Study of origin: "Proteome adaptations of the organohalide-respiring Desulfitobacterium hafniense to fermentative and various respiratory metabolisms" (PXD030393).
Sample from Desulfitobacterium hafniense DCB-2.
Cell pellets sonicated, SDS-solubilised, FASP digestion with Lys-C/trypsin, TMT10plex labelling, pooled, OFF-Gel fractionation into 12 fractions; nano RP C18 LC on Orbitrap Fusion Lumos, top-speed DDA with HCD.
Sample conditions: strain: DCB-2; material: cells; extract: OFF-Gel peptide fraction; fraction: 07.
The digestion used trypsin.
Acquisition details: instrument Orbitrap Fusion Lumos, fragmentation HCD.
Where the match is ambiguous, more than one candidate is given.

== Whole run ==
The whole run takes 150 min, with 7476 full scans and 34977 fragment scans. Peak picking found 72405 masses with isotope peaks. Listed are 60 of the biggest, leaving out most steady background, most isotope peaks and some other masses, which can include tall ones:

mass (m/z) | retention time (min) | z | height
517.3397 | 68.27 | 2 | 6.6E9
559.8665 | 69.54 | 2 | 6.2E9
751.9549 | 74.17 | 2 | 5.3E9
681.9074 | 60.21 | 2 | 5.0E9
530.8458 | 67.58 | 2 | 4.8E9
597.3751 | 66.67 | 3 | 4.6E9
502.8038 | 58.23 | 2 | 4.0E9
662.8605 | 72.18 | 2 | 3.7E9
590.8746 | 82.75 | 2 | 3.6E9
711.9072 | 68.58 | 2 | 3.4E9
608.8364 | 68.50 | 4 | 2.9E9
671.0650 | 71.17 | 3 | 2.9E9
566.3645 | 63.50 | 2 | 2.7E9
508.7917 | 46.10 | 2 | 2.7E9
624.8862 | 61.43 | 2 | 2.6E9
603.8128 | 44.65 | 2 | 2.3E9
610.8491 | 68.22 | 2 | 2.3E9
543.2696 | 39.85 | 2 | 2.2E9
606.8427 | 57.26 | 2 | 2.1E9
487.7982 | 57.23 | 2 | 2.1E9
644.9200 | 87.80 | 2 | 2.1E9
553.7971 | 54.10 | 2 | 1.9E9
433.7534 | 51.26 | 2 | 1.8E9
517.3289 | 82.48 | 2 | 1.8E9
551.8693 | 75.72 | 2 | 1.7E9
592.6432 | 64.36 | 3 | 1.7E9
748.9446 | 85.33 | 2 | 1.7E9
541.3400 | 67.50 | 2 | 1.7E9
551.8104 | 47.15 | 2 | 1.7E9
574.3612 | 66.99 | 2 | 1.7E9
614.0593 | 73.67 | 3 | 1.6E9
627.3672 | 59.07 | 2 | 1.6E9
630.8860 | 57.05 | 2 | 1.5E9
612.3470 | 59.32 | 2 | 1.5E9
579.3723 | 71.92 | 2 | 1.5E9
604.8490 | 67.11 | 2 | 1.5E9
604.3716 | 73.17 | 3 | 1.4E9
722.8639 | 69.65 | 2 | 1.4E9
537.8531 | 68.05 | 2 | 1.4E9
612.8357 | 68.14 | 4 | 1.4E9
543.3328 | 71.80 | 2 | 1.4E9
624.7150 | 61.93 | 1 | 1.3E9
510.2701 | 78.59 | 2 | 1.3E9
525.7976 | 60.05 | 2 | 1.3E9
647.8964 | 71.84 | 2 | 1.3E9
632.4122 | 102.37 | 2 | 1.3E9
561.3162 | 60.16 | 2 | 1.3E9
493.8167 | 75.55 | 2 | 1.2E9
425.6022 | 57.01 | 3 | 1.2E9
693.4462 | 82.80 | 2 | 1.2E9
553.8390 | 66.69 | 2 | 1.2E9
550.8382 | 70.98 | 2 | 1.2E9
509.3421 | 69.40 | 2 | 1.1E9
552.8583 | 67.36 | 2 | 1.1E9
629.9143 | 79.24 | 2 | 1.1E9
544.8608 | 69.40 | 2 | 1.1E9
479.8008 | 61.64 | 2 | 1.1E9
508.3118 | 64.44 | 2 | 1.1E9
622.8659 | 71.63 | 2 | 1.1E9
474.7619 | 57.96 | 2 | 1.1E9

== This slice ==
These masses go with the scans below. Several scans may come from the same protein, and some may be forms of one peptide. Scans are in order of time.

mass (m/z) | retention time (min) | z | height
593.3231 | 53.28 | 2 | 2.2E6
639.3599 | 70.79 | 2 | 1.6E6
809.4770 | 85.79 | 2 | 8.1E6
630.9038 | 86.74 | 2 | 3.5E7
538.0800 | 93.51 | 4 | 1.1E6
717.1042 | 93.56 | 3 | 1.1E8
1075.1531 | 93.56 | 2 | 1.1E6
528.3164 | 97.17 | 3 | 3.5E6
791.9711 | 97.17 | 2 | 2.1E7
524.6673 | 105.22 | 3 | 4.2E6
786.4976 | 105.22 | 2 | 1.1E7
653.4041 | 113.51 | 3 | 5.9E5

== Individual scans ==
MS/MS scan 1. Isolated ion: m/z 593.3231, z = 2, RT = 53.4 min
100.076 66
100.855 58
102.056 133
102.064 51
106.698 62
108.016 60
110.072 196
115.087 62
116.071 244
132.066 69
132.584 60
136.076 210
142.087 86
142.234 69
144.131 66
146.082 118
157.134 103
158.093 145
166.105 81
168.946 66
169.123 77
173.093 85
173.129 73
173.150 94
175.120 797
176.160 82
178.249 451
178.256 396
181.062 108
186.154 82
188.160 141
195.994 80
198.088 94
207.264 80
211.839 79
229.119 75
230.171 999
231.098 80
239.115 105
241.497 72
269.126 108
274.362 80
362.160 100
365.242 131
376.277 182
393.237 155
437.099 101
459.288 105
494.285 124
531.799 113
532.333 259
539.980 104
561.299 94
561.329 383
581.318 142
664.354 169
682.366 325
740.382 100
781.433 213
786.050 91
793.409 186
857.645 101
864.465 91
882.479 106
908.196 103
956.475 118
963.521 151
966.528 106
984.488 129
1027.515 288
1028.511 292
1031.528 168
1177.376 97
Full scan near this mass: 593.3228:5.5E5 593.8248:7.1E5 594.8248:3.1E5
Likeliest peptide: [TMT6plex]-YTSTVTER
Estimated confidence: 98%
Protein: DUF4428 domain-containing protein (Dhaf_2432, B8FU46)
Annotated peaks: 175.12 [y1]; 793.41 [y7]; 393.24 [b1]; 494.29 [b2]; 581.32 [b3]; 682.37 [b4]; 781.43 [b5]; 882.48 [b6]; 158.09 [y1-NH3]; 664.35 [b4-H2O]; 864.47 [b6-H2O]; 365.24 [a1]; 102.06 [immonium E]; 136.08 [immonium Y]; 230.17 [tag ion]

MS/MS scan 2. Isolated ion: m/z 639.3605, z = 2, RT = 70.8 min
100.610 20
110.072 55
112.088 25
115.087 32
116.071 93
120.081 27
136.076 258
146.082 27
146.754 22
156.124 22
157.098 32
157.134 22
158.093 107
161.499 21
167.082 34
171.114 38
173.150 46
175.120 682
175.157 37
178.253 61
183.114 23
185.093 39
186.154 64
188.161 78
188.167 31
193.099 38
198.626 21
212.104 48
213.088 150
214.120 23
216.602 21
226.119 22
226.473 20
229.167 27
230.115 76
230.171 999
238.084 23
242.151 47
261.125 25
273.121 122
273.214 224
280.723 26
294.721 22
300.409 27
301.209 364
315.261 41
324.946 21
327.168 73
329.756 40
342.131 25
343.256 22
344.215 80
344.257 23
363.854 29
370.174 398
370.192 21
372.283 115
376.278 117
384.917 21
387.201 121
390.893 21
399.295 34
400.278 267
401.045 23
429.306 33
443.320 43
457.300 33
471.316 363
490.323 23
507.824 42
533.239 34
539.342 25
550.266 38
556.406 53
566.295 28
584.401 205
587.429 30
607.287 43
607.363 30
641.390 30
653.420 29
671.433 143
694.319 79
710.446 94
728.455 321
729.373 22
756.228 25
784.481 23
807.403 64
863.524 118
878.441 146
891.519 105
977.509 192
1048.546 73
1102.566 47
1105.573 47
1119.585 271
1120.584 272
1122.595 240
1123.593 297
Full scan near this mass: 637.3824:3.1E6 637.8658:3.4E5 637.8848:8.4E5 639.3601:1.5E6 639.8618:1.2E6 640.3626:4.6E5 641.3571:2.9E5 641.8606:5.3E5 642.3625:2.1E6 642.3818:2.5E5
Likeliest peptide: [TMT6plex]-AVALSGYPDR
Estimated confidence: 99%
Protein: O-antigen polymerase (Dhaf_4478, B8FWI1)
Annotated peaks: 175.12 [y1]; 387.20 [y3]; 550.27 [y4]; 607.29 [y5]; 694.32 [y6]; 807.40 [y7]; 878.44 [y8]; 977.51 [y9]; 301.21 [b1]; 400.28 [b2]; 471.32 [b3]; 584.40 [b4]; 671.43 [b5]; 728.46 [b6]; 891.52 [b7]; 158.09 [y1-NH3]; 273.12 [y2-NH3]; 370.17 [y3-NH3]; 533.24 [y4-NH3]; 653.42 [b5-H2O]; 710.45 [b6-H2O]; 273.21 [a1]; 372.28 [a2]; 443.32 [a3]; 556.41 [a4]; 863.52 [a7]; 171.11 [int. VA]; 185.09 [int. PD-CO]; 213.09 [int. PD]; 261.13 [int. YP]; 112.09 [immonium R-NH3]; 136.08 [immonium Y]; 230.17 [tag ion]

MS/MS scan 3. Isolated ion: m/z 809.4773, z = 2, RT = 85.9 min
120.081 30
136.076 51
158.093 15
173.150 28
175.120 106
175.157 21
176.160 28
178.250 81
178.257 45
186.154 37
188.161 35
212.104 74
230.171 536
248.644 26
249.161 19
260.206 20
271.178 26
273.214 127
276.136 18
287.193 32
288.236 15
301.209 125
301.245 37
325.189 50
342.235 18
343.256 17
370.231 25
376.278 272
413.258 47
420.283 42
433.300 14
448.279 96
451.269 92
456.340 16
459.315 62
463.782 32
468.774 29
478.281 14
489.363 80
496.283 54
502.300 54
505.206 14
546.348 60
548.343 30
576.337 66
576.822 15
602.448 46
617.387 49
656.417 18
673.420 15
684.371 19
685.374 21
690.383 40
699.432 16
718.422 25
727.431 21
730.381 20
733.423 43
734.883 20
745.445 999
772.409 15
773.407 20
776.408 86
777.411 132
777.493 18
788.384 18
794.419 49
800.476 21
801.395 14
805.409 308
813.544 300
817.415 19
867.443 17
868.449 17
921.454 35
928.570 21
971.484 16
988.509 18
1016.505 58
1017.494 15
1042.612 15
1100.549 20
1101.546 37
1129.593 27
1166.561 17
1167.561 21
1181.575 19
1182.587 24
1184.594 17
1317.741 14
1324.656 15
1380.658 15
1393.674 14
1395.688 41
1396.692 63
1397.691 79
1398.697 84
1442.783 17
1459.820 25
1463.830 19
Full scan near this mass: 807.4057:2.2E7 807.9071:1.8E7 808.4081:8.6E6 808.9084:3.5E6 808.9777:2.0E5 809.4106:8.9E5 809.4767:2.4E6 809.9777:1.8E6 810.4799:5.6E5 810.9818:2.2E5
Likeliest peptide: [TMT6plex]-AFQNDPNLLK[TMT6plex]
Estimated confidence: 99%
Protein: O-antigen polymerase (Dhaf_4478, B8FWI1)
Annotated peaks: 376.28 [y1]; 489.36 [y2]; 602.45 [y3]; 813.54 [y5]; 928.57 [y6]; 1042.61 [y7]; 1317.74 [y9]; 301.21 [b1]; 448.28 [b2]; 576.34 [b3]; 690.38 [b4]; 805.41 [b5]; 1016.51 [b7]; 1129.59 [b8]; 788.38 [b5-NH3]; 273.21 [a1]; 420.28 [a2]; 548.34 [a3]; 777.41 [a5]; 988.51 [a7]; 800.48 [precursor-H2O^2+]; 325.19 [int. PNL]; 505.21 [int. FQND]; 120.08 [immonium F]; 230.17 [tag ion]

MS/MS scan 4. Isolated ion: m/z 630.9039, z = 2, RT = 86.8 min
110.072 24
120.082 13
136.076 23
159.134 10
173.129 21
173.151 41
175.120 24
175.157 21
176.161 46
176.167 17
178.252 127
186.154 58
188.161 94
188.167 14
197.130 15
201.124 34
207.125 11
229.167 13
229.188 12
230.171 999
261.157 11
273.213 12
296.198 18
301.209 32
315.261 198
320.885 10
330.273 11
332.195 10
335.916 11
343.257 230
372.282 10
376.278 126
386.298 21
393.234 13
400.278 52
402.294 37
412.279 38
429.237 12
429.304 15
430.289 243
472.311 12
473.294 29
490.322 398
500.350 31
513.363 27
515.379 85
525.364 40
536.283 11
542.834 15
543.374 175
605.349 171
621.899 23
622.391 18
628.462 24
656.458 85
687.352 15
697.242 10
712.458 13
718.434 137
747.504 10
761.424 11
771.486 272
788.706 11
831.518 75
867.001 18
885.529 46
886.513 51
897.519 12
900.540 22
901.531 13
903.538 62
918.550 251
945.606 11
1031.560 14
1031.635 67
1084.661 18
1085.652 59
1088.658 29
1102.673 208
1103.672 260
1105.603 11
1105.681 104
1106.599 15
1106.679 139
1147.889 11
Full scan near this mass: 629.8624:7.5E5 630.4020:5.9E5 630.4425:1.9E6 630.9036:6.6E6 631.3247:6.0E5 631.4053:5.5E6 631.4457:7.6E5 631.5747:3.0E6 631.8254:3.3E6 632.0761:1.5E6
Likeliest peptide: [TMT6plex]-ISLIDNK[TMT6plex]
Estimated confidence: 99%
Protein: O-antigen polymerase (Dhaf_4478, B8FWI1)
Annotated peaks: 376.28 [y1]; 490.32 [y2]; 605.35 [y3]; 718.43 [y4]; 831.52 [y5]; 918.55 [y6]; 343.26 [b1]; 430.29 [b2]; 543.37 [b3]; 656.46 [b4]; 771.49 [b5]; 885.53 [b6]; 472.31 [y2-H2O]; 473.29 [y2-NH3]; 900.54 [y6-H2O]; 901.53 [y6-NH3]; 412.28 [b2-H2O]; 525.36 [b3-H2O]; 315.26 [a1]; 402.29 [a2]; 515.38 [a3]; 628.46 [a4]; 621.90 [precursor-H2O^2+]; 622.39 [precursor-NH3^2+]; 173.13 [int. SL-CO]; 201.12 [int. SL]; 429.24 [int. SLID]; 230.17 [tag ion]

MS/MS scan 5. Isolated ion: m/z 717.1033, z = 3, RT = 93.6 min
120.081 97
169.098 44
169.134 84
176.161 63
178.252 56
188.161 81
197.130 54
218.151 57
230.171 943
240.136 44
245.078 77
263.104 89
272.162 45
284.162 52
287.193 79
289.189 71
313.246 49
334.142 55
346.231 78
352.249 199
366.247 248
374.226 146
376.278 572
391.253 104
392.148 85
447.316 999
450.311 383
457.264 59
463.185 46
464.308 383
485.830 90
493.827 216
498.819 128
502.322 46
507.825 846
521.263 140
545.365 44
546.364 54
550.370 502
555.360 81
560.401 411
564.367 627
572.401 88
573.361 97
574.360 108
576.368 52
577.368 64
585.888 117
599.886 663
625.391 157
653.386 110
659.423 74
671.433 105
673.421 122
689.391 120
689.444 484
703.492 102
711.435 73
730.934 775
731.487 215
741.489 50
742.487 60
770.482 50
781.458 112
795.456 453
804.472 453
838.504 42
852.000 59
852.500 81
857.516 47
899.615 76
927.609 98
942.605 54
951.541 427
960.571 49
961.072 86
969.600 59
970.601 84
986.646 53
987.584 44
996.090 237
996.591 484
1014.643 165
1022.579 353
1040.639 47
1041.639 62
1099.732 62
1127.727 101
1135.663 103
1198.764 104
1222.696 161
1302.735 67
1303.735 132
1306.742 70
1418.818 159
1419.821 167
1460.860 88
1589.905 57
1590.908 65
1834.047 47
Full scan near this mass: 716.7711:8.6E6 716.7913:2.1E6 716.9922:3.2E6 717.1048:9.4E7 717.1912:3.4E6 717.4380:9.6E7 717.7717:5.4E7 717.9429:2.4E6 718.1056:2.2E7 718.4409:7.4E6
Likeliest peptide: [TMT6plex]-GSK[TMT6plex]PVSLAFDEIAK[TMT6plex]
Estimated confidence: 99%
Protein: DNA-directed RNA polymerase subunit omega (rpoZ, B8FSC1)
Annotated peaks: 376.28 [y1]; 447.32 [y2]; 560.40 [y3]; 689.44 [y4]; 804.47 [y5]; 951.54 [y6]; 1022.58 [y7]; 1135.66 [y8]; 1222.70 [y9]; 1418.82 [y11]; 287.19 [b1]; 374.23 [b2]; 731.49 [b3]; 366.25 [b3^2+]; 927.61 [b5]; 464.31 [b5^2+]; 1014.64 [b6]; 507.83 [b6^2+]; 1127.73 [b7]; 564.37 [b7^2+]; 1198.76 [b8]; 599.89 [b8^2+]; 673.42 [b9^2+]; 1460.86 [b10]; 730.93 [b10^2+]; 1589.91 [b11]; 795.46 [b11^2+]; 852.00 [b12^2+]; 671.43 [y4-H2O]; 498.82 [b6-H2O^2+]; 555.36 [b7-H2O^2+]; 346.23 [a2]; 703.49 [a3]; 899.62 [a5]; 986.65 [a6]; 1099.73 [a7]; 711.44 [precursor-NH3^3+]; 169.13 [int. PV-CO]; 197.13 [int. PV]; 245.08 [int. DE]; 263.10 [int. FD]; 272.16 [int. SLA]; 284.16 [int. PVS]; 334.14 [int. AFD]; 392.15 [int. FDE]; 463.19 [int. AFDE]; 120.08 [immonium F]; 230.17 [tag ion]; 852.50 [b12^2+ iso1]; 1419.82 [y11 iso1]; 1590.91 [b11 iso1]

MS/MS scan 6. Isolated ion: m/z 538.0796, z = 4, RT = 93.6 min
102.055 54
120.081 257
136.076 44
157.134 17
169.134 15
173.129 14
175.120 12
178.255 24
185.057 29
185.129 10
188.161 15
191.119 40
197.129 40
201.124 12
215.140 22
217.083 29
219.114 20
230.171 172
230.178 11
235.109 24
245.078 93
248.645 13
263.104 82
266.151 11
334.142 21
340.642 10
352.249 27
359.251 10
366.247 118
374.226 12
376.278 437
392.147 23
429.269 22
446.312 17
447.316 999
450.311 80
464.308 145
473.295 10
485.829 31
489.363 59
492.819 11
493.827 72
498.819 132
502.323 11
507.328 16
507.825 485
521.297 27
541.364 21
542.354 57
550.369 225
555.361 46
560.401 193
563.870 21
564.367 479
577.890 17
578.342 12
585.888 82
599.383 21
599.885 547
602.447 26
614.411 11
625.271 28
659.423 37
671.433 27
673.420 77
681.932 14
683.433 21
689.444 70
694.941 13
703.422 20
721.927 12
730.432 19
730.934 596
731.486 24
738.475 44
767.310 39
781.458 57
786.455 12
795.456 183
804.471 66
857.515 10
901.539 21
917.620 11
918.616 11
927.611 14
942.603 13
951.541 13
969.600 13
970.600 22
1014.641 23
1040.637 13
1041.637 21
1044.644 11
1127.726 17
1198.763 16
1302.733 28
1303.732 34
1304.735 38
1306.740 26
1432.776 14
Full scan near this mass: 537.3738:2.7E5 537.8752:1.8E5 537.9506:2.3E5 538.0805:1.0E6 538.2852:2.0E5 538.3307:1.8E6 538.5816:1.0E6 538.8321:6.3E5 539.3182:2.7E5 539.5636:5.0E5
The same neutral mass as scan 5, in a different charge state and at about the same time. The peaks in common include scan 5's b10^2+, b11^2+, y1, y2, y3, y4, y5 and y6.
Likeliest peptide: [TMT6plex]-GSK[TMT6plex]PVSLAFDEIAK[TMT6plex]
Estimated confidence: 99%
Protein: DNA-directed RNA polymerase subunit omega (rpoZ, B8FSC1)
Annotated peaks: 376.28 [y1]; 447.32 [y2]; 560.40 [y3]; 689.44 [y4]; 804.47 [y5]; 951.54 [y6]; 374.23 [b2]; 731.49 [b3]; 366.25 [b3^2+]; 927.61 [b5]; 464.31 [b5^2+]; 1014.64 [b6]; 507.83 [b6^2+]; 1127.73 [b7]; 564.37 [b7^2+]; 1198.76 [b8]; 599.89 [b8^2+]; 673.42 [b9^2+]; 730.93 [b10^2+]; 795.46 [b11^2+]; 359.25 [y1-NH3]; 671.43 [y4-H2O]; 786.46 [y5-H2O]; 1304.74 [y10-NH3]; 498.82 [b6-H2O^2+]; 555.36 [b7-H2O^2+]; 721.93 [b10-H2O^2+]; 157.13 [int. LA-CO]; 169.13 [int. PV-CO]; 173.13 [int. SL-CO]; 185.13 [int. LA]; 191.12 [int. AF-CO]; 197.13 [int. PV]; 201.12 [int. SL]; 217.08 [int. DE-CO]; 219.11 [int. AF]; 235.11 [int. FD-CO]; 245.08 [int. DE]; 263.10 [int. FD]; 334.14 [int. AFD]; 392.15 [int. FDE]; 542.35 [int. SK[TMT6plex]P]; 102.06 [immonium E]; 120.08 [immonium F]; 230.17 [tag ion]

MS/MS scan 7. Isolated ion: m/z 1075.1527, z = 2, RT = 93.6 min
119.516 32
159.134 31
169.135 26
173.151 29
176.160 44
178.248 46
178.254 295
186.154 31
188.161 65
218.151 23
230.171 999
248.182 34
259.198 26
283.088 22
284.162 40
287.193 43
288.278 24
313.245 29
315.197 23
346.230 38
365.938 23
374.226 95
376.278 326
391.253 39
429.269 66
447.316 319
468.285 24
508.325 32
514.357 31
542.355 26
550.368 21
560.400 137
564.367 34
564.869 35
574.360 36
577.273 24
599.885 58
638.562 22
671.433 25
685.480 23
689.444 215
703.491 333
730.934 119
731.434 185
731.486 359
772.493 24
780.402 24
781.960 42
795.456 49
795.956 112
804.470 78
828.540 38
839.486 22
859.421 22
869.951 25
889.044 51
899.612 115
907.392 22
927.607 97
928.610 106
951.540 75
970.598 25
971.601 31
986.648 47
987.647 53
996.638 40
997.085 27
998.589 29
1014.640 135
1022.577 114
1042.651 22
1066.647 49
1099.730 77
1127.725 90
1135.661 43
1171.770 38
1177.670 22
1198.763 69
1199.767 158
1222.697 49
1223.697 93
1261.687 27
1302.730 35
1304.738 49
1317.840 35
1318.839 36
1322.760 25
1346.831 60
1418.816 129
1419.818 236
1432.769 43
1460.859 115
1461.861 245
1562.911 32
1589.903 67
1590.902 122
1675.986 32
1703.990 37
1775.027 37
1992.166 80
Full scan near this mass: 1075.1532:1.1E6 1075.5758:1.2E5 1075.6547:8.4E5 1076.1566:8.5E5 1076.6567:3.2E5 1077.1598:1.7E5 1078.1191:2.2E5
Same neutral mass as scan 6, at another charge and at about the same time. Shared peaks include that scan's b10^2+, b11^2+, y1, y2, y3, y4, y5 and y6.
Likeliest peptide: [TMT6plex]-GSK[TMT6plex]PVSLAFDEIAK[TMT6plex]
Estimated confidence: 99%
Protein: DNA-directed RNA polymerase subunit omega (rpoZ, B8FSC1)
Annotated peaks: 376.28 [y1]; 447.32 [y2]; 560.40 [y3]; 689.44 [y4]; 804.47 [y5]; 951.54 [y6]; 1022.58 [y7]; 1135.66 [y8]; 1222.70 [y9]; 1418.82 [y11]; 287.19 [b1]; 374.23 [b2]; 731.49 [b3]; 828.54 [b4]; 927.61 [b5]; 1014.64 [b6]; 1127.73 [b7]; 564.37 [b7^2+]; 1198.76 [b8]; 599.89 [b8^2+]; 1460.86 [b10]; 730.93 [b10^2+]; 1589.90 [b11]; 795.46 [b11^2+]; 671.43 [y4-H2O]; 1304.74 [y10-NH3]; 996.64 [b6-H2O]; 259.20 [a1]; 346.23 [a2]; 703.49 [a3]; 899.61 [a5]; 986.65 [a6]; 1099.73 [a7]; 1066.65 [precursor-NH3^2+]; 284.16 [int. PVS]; 468.29 [int. PVSLA]; 542.36 [int. SK[TMT6plex]P]; 230.17 [tag ion]; 564.87 [b7^2+ iso1]; 731.43 [b10^2+ iso1]; 928.61 [b5 iso1]; 987.65 [a6 iso1]; 1590.90 [b11 iso1]

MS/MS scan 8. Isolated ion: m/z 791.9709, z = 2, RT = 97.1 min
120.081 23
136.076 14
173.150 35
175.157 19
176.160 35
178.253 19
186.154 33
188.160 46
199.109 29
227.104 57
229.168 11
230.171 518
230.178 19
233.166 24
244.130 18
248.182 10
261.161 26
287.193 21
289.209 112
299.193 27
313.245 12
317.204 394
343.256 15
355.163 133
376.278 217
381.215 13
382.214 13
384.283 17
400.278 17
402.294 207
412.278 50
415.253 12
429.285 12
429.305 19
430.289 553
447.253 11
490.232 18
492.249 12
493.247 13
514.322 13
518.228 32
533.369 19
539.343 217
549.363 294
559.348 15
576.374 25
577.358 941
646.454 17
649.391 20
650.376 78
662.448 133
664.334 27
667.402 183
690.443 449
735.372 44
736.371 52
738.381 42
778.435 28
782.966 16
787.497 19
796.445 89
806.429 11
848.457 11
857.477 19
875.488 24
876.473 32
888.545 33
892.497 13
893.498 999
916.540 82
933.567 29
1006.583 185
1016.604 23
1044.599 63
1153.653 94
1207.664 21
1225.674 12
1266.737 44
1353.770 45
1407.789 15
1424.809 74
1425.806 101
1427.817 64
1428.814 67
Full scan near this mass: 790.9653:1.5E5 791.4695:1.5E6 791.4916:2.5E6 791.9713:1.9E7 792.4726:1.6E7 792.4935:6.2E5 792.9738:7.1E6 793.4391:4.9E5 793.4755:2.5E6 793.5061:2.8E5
Likeliest peptide: [TMT6plex]-SLFLPEQYK[TMT6plex]
Estimated confidence: 99%
Protein: O-antigen polymerase (Dhaf_4478, B8FWI1)
Annotated peaks: 376.28 [y1]; 539.34 [y2]; 667.40 [y3]; 796.45 [y4]; 893.50 [y5]; 447.25 [y5^2+]; 1006.58 [y6]; 1153.65 [y7]; 1266.74 [y8]; 317.20 [b1]; 430.29 [b2]; 577.36 [b3]; 690.44 [b4]; 787.50 [b5]; 916.54 [b6]; 1044.60 [b7]; 1207.66 [b8]; 649.39 [y3-H2O]; 650.38 [y3-NH3]; 778.44 [y4-H2O]; 875.49 [y5-H2O]; 876.47 [y5-NH3]; 412.28 [b2-H2O]; 559.35 [b3-H2O]; 289.21 [a1]; 402.29 [a2]; 549.36 [a3]; 662.45 [a4]; 888.55 [a6]; 1016.60 [a7]; 782.97 [precursor-H2O^2+]; 199.11 [int. PE-CO]; 227.10 [int. PE]; 233.17 [int. LF-CO]; 261.16 [int. LF]; 355.16 [int. PEQ]; 518.23 [int. PEQY]; 120.08 [immonium F]; 136.08 [immonium Y]; 230.17 [tag ion]

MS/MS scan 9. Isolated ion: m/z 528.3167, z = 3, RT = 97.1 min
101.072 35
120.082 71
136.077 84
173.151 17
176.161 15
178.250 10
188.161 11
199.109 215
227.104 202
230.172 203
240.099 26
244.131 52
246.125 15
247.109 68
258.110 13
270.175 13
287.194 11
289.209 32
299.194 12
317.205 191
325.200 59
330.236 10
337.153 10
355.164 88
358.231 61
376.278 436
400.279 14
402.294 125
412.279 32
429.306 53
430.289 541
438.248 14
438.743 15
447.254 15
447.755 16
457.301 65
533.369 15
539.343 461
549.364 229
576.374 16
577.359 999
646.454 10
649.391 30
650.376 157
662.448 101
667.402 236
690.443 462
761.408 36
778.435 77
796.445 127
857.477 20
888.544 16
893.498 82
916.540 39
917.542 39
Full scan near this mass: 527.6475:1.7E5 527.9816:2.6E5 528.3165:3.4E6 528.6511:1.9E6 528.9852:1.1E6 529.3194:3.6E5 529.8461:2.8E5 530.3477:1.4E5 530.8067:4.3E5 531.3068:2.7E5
Same neutral mass as scan 8, in a different charge state and at about the same time. Recurring here: scan 8's b4, b6, y1, y2, y3, y4, y5 and y5^2+.
Likeliest peptide: [TMT6plex]-SLFLPEQYK[TMT6plex]
Estimated confidence: 99%
Protein: O-antigen polymerase (Dhaf_4478, B8FWI1)
Annotated peaks: 376.28 [y1]; 539.34 [y2]; 270.18 [y2^2+]; 667.40 [y3]; 796.45 [y4]; 893.50 [y5]; 447.25 [y5^2+]; 317.21 [b1]; 430.29 [b2]; 577.36 [b3]; 690.44 [b4]; 916.54 [b6]; 649.39 [y3-H2O]; 650.38 [y3-NH3]; 778.44 [y4-H2O]; 438.25 [y5-H2O^2+]; 438.74 [y5-NH3^2+]; 412.28 [b2-H2O]; 289.21 [a1]; 402.29 [a2]; 549.36 [a3]; 662.45 [a4]; 888.54 [a6]; 199.11 [int. PE-CO]; 227.10 [int. PE]; 240.10 [int. EQ-H2O]; 258.11 [int. EQ]; 337.15 [int. PEQ-H2O]; 355.16 [int. PEQ]; 101.07 [immonium Q]; 120.08 [immonium F]; 136.08 [immonium Y]; 230.17 [tag ion]; 447.76 [y5^2+ iso1]; 917.54 [b6 iso1]

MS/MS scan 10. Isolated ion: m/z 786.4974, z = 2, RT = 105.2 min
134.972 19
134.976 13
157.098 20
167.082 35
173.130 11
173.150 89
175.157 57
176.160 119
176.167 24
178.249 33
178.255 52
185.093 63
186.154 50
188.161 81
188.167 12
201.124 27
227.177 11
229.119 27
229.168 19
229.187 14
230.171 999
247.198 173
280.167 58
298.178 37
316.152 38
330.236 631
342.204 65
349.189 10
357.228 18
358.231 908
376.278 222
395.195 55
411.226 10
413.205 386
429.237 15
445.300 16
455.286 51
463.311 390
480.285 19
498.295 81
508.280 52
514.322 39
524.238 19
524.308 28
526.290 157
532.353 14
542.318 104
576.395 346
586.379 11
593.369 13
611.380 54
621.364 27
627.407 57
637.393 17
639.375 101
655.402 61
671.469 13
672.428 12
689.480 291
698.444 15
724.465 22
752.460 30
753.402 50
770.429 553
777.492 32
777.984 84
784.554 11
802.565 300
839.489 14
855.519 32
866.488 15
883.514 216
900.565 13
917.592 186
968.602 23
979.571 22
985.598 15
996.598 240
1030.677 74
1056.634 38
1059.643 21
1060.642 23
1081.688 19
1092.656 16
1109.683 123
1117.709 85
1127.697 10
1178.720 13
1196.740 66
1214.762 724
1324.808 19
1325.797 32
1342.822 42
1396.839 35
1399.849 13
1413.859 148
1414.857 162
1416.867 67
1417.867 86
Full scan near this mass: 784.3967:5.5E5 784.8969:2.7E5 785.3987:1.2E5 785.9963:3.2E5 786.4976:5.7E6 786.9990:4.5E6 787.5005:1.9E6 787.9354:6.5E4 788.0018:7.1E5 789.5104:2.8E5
Likeliest peptide: [TMT6plex]-QPSLDILLSK[TMT6plex]
Estimated confidence: 99%
Protein: DNA-directed RNA polymerase subunit omega (rpoZ, B8FSC1)
Annotated peaks: 376.28 [y1]; 463.31 [y2]; 576.40 [y3]; 689.48 [y4]; 802.57 [y5]; 917.59 [y6]; 1030.68 [y7]; 1117.71 [y8]; 1214.76 [y9]; 358.23 [b1]; 455.29 [b2]; 542.32 [b3]; 655.40 [b4]; 770.43 [b5]; 883.51 [b6]; 996.60 [b7]; 1109.68 [b8]; 445.30 [y2-H2O]; 671.47 [y4-H2O]; 784.55 [y5-H2O]; 900.57 [y6-NH3]; 524.31 [b3-H2O]; 637.39 [b4-H2O]; 753.40 [b5-NH3]; 866.49 [b6-NH3]; 979.57 [b7-NH3]; 1092.66 [b8-NH3]; 330.24 [a1]; 514.32 [a3]; 627.41 [a4]; 855.52 [a6]; 968.60 [a7]; 1081.69 [a8]; 777.49 [precursor-H2O^2+]; 777.98 [precursor-NH3^2+]; 157.10 [int. PS-CO]; 167.08 [int. PS-H2O]; 173.13 [int. SL-CO]; 185.09 [int. PS]; 201.12 [int. SL]; 227.18 [int. IL]; 229.12 [int. LD]; 280.17 [int. PSL-H2O]; 298.18 [int. PSL]; 316.15 [int. SLD]; 342.20 [int. LDI]; 413.21 [int. PSLD]; 429.24 [int. SLDI]; 526.29 [int. PSLDI]; 639.38 [int. PSLDIL]; 230.17 [tag ion]

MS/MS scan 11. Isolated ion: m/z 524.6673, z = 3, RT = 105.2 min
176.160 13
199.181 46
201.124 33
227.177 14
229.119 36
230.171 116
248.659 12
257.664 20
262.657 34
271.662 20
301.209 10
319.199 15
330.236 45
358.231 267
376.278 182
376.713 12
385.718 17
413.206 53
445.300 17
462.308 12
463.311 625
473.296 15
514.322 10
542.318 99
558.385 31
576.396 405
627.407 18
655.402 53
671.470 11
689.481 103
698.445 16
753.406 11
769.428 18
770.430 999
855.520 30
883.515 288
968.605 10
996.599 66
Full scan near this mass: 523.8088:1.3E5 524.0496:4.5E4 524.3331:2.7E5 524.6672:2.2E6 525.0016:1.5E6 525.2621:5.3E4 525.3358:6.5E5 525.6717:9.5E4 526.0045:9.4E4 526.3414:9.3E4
The same neutral mass as scan 10, at another charge and at about the same time. Shared peaks include that scan's b4, b5, b6, b7, y1, y2, y3 and y4.
Likeliest peptide: [TMT6plex]-QPSLDILLSK[TMT6plex]
Estimated confidence: 99%
Protein: DNA-directed RNA polymerase subunit omega (rpoZ, B8FSC1)
Annotated peaks: 376.28 [y1]; 463.31 [y2]; 576.40 [y3]; 689.48 [y4]; 358.23 [b1]; 542.32 [b3]; 655.40 [b4]; 770.43 [b5]; 883.52 [b6]; 996.60 [b7]; 445.30 [y2-H2O]; 558.39 [y3-H2O]; 671.47 [y4-H2O]; 753.41 [b5-NH3]; 330.24 [a1]; 514.32 [a3]; 627.41 [a4]; 855.52 [a6]; 968.61 [a7]; 199.18 [int. IL-CO]; 201.12 [int. SL]; 227.18 [int. IL]; 229.12 [int. LD]; 413.21 [int. PSLD]; 230.17 [tag ion]

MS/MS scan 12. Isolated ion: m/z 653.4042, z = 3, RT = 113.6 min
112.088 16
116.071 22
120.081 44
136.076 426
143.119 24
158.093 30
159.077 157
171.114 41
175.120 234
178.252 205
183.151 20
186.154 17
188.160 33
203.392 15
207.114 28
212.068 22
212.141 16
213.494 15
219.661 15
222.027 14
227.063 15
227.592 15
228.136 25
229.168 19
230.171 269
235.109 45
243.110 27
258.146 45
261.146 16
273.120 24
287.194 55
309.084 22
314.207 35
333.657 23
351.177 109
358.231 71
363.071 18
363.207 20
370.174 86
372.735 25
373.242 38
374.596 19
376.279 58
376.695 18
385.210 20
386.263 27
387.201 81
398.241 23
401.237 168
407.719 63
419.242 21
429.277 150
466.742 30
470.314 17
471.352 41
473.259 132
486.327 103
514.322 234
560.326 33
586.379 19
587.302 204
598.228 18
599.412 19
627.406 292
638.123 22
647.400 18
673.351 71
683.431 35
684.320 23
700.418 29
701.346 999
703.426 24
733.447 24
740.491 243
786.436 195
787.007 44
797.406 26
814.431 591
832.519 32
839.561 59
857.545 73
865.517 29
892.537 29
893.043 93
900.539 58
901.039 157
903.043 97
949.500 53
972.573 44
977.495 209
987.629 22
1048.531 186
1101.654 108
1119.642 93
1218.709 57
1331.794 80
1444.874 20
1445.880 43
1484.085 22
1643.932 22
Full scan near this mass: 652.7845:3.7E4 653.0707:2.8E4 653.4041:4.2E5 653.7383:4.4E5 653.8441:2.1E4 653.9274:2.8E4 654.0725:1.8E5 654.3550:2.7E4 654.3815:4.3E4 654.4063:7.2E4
Likeliest peptide: [TMT6plex]-GNILLVFDLK[TMT6plex]PDR
Estimated confidence: 99%
Protein: O-antigen polymerase (Dhaf_4478, B8FWI1)
Annotated peaks: 175.12 [y1]; 387.20 [y3]; 372.74 [y4^2+]; 857.55 [y5]; 429.28 [y5^2+]; 972.57 [y6]; 1119.64 [y7]; 560.33 [y7^2+]; 1218.71 [y8]; 1331.79 [y9]; 1444.87 [y10]; 287.19 [b1]; 401.24 [b2]; 514.32 [b3]; 627.41 [b4]; 740.49 [b5]; 839.56 [b6]; 1101.65 [b8]; 892.54 [b12^2+]; 158.09 [y1-NH3]; 273.12 [y2-NH3]; 370.17 [y3-NH3]; 373.24 [a2]; 486.33 [a3]; 599.41 [a4]; 647.40 [precursor-H2O^3+]; 586.38 [int. DLK[TMT6plex]]; 683.43 [int. DLK[TMT6plex]P]; 733.45 [int. FDLK[TMT6plex]]; 112.09 [immonium R-NH3]; 120.08 [immonium F]; 230.17 [tag ion]

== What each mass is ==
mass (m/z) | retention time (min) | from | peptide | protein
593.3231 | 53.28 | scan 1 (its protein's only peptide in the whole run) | [TMT6plex]-YTSTVTER | DUF4428 domain-containing protein (B8FU46) (rests on one peptide)
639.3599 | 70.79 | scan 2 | [TMT6plex]-AVALSGYPDR | O-antigen polymerase (B8FWI1)
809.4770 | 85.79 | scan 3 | [TMT6plex]-AFQNDPNLLK[TMT6plex] | O-antigen polymerase (B8FWI1)
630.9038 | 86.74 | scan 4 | [TMT6plex]-ISLIDNK[TMT6plex] | O-antigen polymerase (B8FWI1)
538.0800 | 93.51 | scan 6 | [TMT6plex]-GSK[TMT6plex]PVSLAFDEIAK[TMT6plex] | rpoZ
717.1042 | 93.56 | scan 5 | [TMT6plex]-GSK[TMT6plex]PVSLAFDEIAK[TMT6plex] | rpoZ
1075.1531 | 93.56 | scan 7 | [TMT6plex]-GSK[TMT6plex]PVSLAFDEIAK[TMT6plex] | rpoZ
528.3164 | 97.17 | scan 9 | [TMT6plex]-SLFLPEQYK[TMT6plex] | O-antigen polymerase (B8FWI1)
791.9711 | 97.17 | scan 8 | [TMT6plex]-SLFLPEQYK[TMT6plex] | O-antigen polymerase (B8FWI1)
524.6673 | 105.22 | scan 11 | [TMT6plex]-QPSLDILLSK[TMT6plex] | rpoZ
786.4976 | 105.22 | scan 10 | [TMT6plex]-QPSLDILLSK[TMT6plex] | rpoZ
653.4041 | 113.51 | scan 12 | [TMT6plex]-GNILLVFDLK[TMT6plex]PDR | O-antigen polymerase (B8FWI1)

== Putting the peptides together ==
- Scans 2, 3, 4, 8, 9 and 12: 5 peptides of O-antigen polymerase (Dhaf_4478, B8FWI1). These scans cover residues 77-86, 114-123, 185-193 and 419-438 of its 608 residues.
- Scans 5, 6, 7, 10 and 11: 2 peptides of DNA-directed RNA polymerase subunit omega (rpoZ, B8FSC1). These scans cover residues 3-12 and 42-55 of its 68 residues.